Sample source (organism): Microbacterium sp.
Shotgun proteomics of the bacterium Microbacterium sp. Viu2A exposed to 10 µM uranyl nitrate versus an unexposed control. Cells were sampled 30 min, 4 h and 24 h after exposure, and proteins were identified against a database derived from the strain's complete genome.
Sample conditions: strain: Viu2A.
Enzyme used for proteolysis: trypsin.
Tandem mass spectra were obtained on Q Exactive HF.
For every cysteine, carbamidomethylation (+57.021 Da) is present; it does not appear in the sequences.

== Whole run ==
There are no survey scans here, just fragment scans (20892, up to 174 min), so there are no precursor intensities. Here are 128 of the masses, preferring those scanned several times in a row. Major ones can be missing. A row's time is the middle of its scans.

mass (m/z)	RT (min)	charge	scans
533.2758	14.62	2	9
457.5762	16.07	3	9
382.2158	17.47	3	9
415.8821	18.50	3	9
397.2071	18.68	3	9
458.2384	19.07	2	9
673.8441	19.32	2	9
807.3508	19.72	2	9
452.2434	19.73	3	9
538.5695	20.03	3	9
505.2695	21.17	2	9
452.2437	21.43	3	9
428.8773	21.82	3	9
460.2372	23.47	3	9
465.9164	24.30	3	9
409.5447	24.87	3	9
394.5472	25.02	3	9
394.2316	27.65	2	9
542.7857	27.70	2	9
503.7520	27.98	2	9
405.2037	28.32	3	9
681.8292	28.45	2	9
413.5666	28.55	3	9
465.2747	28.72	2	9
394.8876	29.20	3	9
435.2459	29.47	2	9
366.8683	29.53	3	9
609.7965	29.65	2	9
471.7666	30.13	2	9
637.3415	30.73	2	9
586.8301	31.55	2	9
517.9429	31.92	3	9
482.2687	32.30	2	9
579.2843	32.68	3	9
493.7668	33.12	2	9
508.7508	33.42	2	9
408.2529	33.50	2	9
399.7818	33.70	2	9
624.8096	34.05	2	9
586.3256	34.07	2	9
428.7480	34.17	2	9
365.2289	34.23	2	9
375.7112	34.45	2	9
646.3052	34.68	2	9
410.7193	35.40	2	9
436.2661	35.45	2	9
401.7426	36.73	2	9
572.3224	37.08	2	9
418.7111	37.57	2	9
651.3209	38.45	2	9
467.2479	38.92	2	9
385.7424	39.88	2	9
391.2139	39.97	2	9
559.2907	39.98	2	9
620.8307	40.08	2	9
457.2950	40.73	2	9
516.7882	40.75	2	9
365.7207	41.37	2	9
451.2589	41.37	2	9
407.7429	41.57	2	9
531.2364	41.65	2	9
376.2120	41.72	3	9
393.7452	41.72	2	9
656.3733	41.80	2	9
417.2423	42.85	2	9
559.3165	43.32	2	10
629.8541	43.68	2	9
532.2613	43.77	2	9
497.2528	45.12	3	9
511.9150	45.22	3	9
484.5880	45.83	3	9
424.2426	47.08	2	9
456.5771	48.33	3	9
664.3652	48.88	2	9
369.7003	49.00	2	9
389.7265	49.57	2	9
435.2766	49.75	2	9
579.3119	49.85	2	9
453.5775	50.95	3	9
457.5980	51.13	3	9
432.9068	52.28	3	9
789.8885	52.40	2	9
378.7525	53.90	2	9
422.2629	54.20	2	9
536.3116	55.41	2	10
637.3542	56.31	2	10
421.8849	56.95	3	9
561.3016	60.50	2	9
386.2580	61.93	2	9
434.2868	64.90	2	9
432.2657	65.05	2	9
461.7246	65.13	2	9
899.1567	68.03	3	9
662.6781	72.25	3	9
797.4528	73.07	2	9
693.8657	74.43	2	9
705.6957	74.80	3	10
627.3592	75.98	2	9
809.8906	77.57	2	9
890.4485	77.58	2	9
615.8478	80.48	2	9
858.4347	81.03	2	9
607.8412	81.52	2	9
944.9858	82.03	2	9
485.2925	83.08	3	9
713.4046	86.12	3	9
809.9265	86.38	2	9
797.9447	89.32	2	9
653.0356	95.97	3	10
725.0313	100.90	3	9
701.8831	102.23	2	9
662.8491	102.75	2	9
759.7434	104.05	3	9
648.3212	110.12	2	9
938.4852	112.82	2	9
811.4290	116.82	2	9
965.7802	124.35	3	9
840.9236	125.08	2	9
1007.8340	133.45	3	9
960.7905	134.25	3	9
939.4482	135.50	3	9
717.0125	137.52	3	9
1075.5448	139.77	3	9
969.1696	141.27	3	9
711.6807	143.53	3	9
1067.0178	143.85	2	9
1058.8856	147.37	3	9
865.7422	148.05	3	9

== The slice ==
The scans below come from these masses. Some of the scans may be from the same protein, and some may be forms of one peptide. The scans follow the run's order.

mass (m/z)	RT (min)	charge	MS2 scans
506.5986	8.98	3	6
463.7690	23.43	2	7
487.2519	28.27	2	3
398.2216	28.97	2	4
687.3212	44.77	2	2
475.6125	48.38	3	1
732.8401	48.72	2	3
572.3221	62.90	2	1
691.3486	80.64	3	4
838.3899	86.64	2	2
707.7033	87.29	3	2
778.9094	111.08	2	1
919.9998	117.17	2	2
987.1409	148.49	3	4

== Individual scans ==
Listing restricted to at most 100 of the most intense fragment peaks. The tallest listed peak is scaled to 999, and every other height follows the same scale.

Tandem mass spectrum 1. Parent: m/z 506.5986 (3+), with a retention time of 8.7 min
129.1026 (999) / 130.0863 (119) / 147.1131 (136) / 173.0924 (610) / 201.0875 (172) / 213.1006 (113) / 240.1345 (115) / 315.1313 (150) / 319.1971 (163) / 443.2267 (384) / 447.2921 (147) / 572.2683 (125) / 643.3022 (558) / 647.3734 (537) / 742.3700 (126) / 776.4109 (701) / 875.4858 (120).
Best candidate: AEKNEAVEAEKATK - near certain, 99%
From: 50S ribosomal protein L15 (rplO, A0ACD4B4E9, Microbacterium maritypicum)
Peak annotations: y(1)-H2O 129.1026; y(1)-NH3 130.0863; y(1) 147.1131; a(2) 173.0924; b(2) 201.0875; internal-NEA 315.1313; y(3) 319.1971; b(4) 443.2267; y(4) 447.2921; b(5) 572.2683; b(6) 643.3022; y(6) 647.3734; b(7) 742.3700; y(7) 776.4109; y(8) 875.4858

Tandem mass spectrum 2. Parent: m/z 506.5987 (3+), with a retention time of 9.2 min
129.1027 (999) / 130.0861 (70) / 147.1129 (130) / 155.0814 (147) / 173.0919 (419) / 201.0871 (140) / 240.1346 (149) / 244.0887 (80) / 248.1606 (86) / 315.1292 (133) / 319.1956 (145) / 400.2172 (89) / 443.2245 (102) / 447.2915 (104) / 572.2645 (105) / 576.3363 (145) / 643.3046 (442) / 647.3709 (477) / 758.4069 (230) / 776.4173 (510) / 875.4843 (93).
The same precursor as scan 1. Recurring here: scan 1's b(5), b(6), y(1), y(3), y(4), y(6), y(7) and y(8).
Best candidate: AEKNEAVEAEKATK - near certain, 99%
From: 50S ribosomal protein L15 (rplO, A0ACD4B4E9, Microbacterium maritypicum)
Peak annotations: y(1)-H2O 129.1027; y(1)-NH3 130.0861; y(1) 147.1129; a(2) 173.0919; b(2) 201.0871; y(2) 248.1606; internal-NEA 315.1292; y(3) 319.1956; internal-AEKA 400.2172; b(4) 443.2245; y(4) 447.2915; b(5) 572.2645; y(5) 576.3363; b(6) 643.3046; y(6) 647.3709; y(7)-H2O 758.4069; y(7) 776.4173; y(8) 875.4843

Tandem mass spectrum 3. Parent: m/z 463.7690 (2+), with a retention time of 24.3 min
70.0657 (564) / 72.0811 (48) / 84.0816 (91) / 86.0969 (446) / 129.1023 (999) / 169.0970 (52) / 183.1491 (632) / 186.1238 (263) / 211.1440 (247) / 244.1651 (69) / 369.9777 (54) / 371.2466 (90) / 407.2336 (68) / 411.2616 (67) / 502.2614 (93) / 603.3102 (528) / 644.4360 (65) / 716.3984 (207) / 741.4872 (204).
Best candidate: IPITGSNPK - near certain, 99%
From: Type I glutamate--ammonia ligase (glnA, A0ACD4BAB0, Microbacterium maritypicum)
Peak annotations: Imm-P 70.0657; Imm-K-NH3 84.0816; Imm-L/I 86.0969; y(1)-H2O 129.1023; a(2) 183.1491; b(2) 211.1440; y(2) 244.1651; y(5) 502.2614; y(6) 603.3102; y(7) 716.3984

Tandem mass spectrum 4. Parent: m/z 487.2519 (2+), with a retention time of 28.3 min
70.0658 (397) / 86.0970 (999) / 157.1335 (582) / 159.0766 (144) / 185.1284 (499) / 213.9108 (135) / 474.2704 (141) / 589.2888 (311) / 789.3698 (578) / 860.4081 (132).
Best candidate: LAAEDVAER - near certain, 99%
From: Stress-response A/B barrel domain-containing protein (MLI01_20760, A0A4Y4B5X2, Microbacterium maritypicum)
Peak annotations: Imm-L/I 86.0970; a(2) 157.1335; b(2) 185.1284; y(4) 474.2704; y(5) 589.2888; y(7) 789.3698; y(8) 860.4081

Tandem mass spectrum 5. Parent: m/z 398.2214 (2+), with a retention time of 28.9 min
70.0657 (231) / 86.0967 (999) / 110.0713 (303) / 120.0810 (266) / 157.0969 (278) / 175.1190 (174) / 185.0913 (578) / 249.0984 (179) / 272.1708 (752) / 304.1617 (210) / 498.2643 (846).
Best candidate: SPLPEPR - near certain, 99%
From: Acetyl-CoA carboxylase subunit beta (MLI01_08570, A0A4Y4B5J5, Microbacterium maritypicum)
Peak annotations: Imm-P 70.0657; Imm-L/I 86.0967; a(2) 157.0969; y(1) 175.1190; b(2) 185.0913; y(2) 272.1708; y(4) 498.2643

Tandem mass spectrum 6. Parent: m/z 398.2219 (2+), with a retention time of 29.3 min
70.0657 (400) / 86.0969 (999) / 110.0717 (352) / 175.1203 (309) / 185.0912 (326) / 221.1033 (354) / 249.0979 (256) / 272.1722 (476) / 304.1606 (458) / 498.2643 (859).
The same precursor as scan 5 and at about the same time. Recurring here: scan 5's b(2), y(1), y(2) and y(4).
Best candidate: SPLPEPR - near certain, 99%
From: Acetyl-CoA carboxylase subunit beta (MLI01_08570, A0A4Y4B5J5, Microbacterium maritypicum)
Peak annotations: Imm-P 70.0657; Imm-L/I 86.0969; y(1) 175.1203; b(2) 185.0912; y(2) 272.1722; y(4) 498.2643

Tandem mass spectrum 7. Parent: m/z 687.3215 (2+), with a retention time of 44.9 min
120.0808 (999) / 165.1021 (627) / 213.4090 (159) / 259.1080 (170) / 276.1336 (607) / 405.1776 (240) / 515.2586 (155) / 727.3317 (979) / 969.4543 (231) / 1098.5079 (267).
Best candidate: FQELEPDENPR - very likely, 90%
From: DnaJ domain-containing protein (NMQ05_16870, A0ACD4B5J1, Microbacterium maritypicum)
Peak annotations: Imm-F 120.0808; b(2)-NH3 259.1080; b(2) 276.1336; b(3) 405.1776; y(4) 515.2586; y(6) 727.3317; y(8) 969.4543; y(9) 1098.5079

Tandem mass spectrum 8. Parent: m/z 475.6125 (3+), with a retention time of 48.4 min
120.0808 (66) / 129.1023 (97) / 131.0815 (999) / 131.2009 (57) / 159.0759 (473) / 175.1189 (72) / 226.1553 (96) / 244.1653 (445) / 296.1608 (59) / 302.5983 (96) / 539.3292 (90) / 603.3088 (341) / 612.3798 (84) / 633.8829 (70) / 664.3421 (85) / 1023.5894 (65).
Best candidate: SAAIRIPITGSNPK - very likely, 90%
From: Type I glutamate--ammonia ligase (glnA, A0ACD4BAB0, Microbacterium maritypicum)
Peak annotations: y(1)-H2O 129.1023; a(2) 131.0815; b(2) 159.0759; y(2)-H2O 226.1553; y(2) 244.1653; y(6) 603.3088; b(6) 612.3798; y(12)++ 633.8829

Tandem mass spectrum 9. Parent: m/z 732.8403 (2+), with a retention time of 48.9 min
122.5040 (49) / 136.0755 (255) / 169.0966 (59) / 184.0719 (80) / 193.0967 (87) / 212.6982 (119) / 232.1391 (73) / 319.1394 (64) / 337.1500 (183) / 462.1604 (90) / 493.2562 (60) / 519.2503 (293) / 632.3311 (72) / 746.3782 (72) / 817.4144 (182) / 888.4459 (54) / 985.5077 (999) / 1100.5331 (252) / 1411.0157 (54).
Best candidate: GSGYDPAANLGTEGR - near certain, 99%
From: Htaa domain-containing protein (F6W70_11720, A0AAD3X0I5, Microbacterium maritypicum)
Peak annotations: Imm-Y 136.0755; internal-PA 169.0966; b(3)-H2O 184.0719; y(2) 232.1391; b(5)-H2O 462.1604; y(10)++ 493.2562; y(5) 519.2503; y(6) 632.3311; y(7) 746.3782; y(8) 817.4144; y(9) 888.4459; y(10) 985.5077; y(11) 1100.5331

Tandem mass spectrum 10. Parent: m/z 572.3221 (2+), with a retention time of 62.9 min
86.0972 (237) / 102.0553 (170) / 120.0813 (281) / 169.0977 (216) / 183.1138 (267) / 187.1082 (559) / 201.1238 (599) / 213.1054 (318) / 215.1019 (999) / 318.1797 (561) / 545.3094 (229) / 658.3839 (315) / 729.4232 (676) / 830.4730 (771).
Best candidate: VDVTALNLNGK - near certain, 99%
From: non-specific serine/threonine protein kinase (PWF71_00155, A0AAJ6AND4, Microbacterium maritypicum)
Peak annotations: Imm-L/I 86.0972; internal-VT-H2O 183.1138; a(2) 187.1082; internal-VT 201.1238; b(2) 215.1019; y(3) 318.1797; y(5) 545.3094; y(6) 658.3839; y(7) 729.4232; y(8) 830.4730

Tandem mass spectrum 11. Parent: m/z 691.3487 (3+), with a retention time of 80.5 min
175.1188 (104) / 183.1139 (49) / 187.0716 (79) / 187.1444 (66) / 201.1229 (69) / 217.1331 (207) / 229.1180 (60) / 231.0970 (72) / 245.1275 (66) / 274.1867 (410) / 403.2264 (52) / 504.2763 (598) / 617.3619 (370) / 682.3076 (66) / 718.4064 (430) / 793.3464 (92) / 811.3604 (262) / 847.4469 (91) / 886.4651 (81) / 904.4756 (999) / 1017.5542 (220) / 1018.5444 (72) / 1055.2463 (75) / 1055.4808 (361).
Best candidate: LDGASHTEPFLGETLTEVR - near certain, 99%
From: GNAT family N-acetyltransferase (F6W70_01710, A0AAD3ZYN5, Microbacterium maritypicum)
Peak annotations: y(1) 175.1188; internal-GE 187.0716; a(2) 201.1229; internal-PF-CO 217.1331; b(2) 229.1180; internal-TE 231.0970; internal-PF 245.1275; y(2) 274.1867; y(3) 403.2264; y(4) 504.2763; y(5) 617.3619; b(7) 682.3076; y(6) 718.4064; b(8)-H2O 793.3464; b(8) 811.3604; y(7) 847.4469; y(8)-H2O 886.4651; y(8) 904.4756; y(9) 1017.5542; b(10) 1055.4808

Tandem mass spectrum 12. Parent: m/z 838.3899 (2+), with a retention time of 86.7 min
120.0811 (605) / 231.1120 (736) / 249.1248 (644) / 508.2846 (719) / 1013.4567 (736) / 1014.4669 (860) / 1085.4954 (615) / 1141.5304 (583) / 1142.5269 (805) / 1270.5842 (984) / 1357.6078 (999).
Best candidate: FTASGAGAGGFEDVFSR - very likely, 90%
From: DnaJ domain-containing protein (NMQ05_16870, A0ACD4B5J1, Microbacterium maritypicum)
Peak annotations: Imm-F 120.0811; b(2)-H2O 231.1120; b(2) 249.1248; y(4) 508.2846; y(9) 1013.4567; y(9) M+1 1014.4669; y(11) 1141.5304; y(11) M+1 1142.5269

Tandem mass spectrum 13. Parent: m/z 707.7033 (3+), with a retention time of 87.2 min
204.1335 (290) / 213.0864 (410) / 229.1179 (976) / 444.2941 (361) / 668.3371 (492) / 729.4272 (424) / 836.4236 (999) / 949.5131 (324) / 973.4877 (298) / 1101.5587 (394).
Best candidate: DALRPDPALAGADEGLDLGVR - very likely, 90%
From: Glycosyltransferase family 2 protein (F6W70_05895, A0AAD3X5U6, Microbacterium maritypicum)
Peak annotations: internal-PD 213.0864; internal-LD 229.1179; y(4) 444.2941; b(6) 668.3371; y(7) 729.4272; b(8) 836.4236; b(9) 949.5131; y(11) 1101.5587

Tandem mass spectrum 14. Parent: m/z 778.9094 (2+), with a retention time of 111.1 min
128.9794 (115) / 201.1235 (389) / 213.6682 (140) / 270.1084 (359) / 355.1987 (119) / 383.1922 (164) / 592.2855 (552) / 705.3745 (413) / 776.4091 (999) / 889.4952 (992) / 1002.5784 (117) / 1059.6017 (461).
Best candidate: DLGPDGLIAICLSGR - near certain, 99%
From: Tryptophan synthase beta chain (trpB, A0AAJ5VEG7, Microbacterium maritypicum)
Peak annotations: a(2) 201.1235; internal-GPD 270.1084; a(4) 355.1987; b(4) 383.1922; y(5) 592.2855; y(6) 705.3745; y(7) 776.4091; y(8) 889.4952; y(9) 1002.5784; y(10) 1059.6017

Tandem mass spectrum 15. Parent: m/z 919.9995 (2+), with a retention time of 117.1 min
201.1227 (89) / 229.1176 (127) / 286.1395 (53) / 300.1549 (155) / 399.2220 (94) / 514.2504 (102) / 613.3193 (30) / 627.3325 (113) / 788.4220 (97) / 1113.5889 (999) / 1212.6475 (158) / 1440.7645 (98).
Best candidate: DIAVDLVPLDGAVESAVR - very likely, 90%
From: ATP phosphoribosyltransferase (hisG, A0AAJ5VED9, Microbacterium maritypicum)
Peak annotations: a(2) 201.1227; b(2) 229.1176; internal-AVD 286.1395; b(3) 300.1549; b(4) 399.2220; b(5) 514.2504; b(6) 627.3325; y(8) 788.4220; y(11) 1113.5889; y(12) 1212.6475; y(14) 1440.7645

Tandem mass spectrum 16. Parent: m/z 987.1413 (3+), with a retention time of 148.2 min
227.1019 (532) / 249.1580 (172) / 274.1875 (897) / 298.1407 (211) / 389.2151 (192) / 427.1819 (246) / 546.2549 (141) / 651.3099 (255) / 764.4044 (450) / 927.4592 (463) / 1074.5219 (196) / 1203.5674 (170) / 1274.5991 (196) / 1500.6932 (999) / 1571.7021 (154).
Best candidate: YLTSTGIADTAFFAPEAEFYIFDDVR - very likely, 90%
From: Type I glutamate--ammonia ligase (glnA, A0ACD4BAB0, Microbacterium maritypicum)
Peak annotations: internal-PE 227.1019; a(2) 249.1580; y(2) 274.1875; internal-APE 298.1407; y(3) 389.2151; internal-PEAE 427.1819; y(5) 651.3099; y(6) 764.4044; y(7) 927.4592; y(8) 1074.5219; y(9) 1203.5674; y(10) 1274.5991; y(12) 1500.6932

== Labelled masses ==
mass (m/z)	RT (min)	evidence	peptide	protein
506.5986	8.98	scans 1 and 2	AEKNEAVEAEKATK	rplO
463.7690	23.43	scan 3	IPITGSNPK	glnA
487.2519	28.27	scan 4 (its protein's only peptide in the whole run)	LAAEDVAER	Stress-response A/B barrel domain-containing protein (A0A4Y4B5X2) (rests on one peptide)
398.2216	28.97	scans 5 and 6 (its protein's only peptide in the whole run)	SPLPEPR	Acetyl-CoA carboxylase subunit beta (A0A4Y4B5J5) (rests on one peptide)
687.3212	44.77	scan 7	FQELEPDENPR	DnaJ domain-containing protein (A0ACD4B5J1)
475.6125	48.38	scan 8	SAAIRIPITGSNPK	glnA
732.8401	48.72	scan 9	GSGYDPAANLGTEGR	Htaa domain-containing protein (A0AAD3X0I5)
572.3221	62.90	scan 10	VDVTALNLNGK	non-specific serine/threonine protein kinase (A0AAJ6AND4)
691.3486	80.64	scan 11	LDGASHTEPFLGETLTEVR	GNAT family N-acetyltransferase (A0AAD3ZYN5)
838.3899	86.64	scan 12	FTASGAGAGGFEDVFSR	DnaJ domain-containing protein (A0ACD4B5J1)
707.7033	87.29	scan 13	DALRPDPALAGADEGLDLGVR	Glycosyltransferase family 2 protein (A0AAD3X5U6)
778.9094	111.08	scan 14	DLGPDGLIAICLSGR	trpB
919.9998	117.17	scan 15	DIAVDLVPLDGAVESAVR	hisG
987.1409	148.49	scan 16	YLTSTGIADTAFFAPEAEFYIFDDVR	glnA

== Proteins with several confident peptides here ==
- Scans 3, 8 and 16: 3 peptides of Type I glutamate--ammonia ligase (glnA, A0ACD4BAB0, Microbacterium maritypicum). These scans cover residues 117-142 and 344-357 of its 474 residues.
- Scans 7 and 12: 2 peptides of DnaJ domain-containing protein (NMQ05_16870, A0ACD4B5J1, Microbacterium maritypicum). These scans cover residues 83-99 and 308-318 of its 327 residues.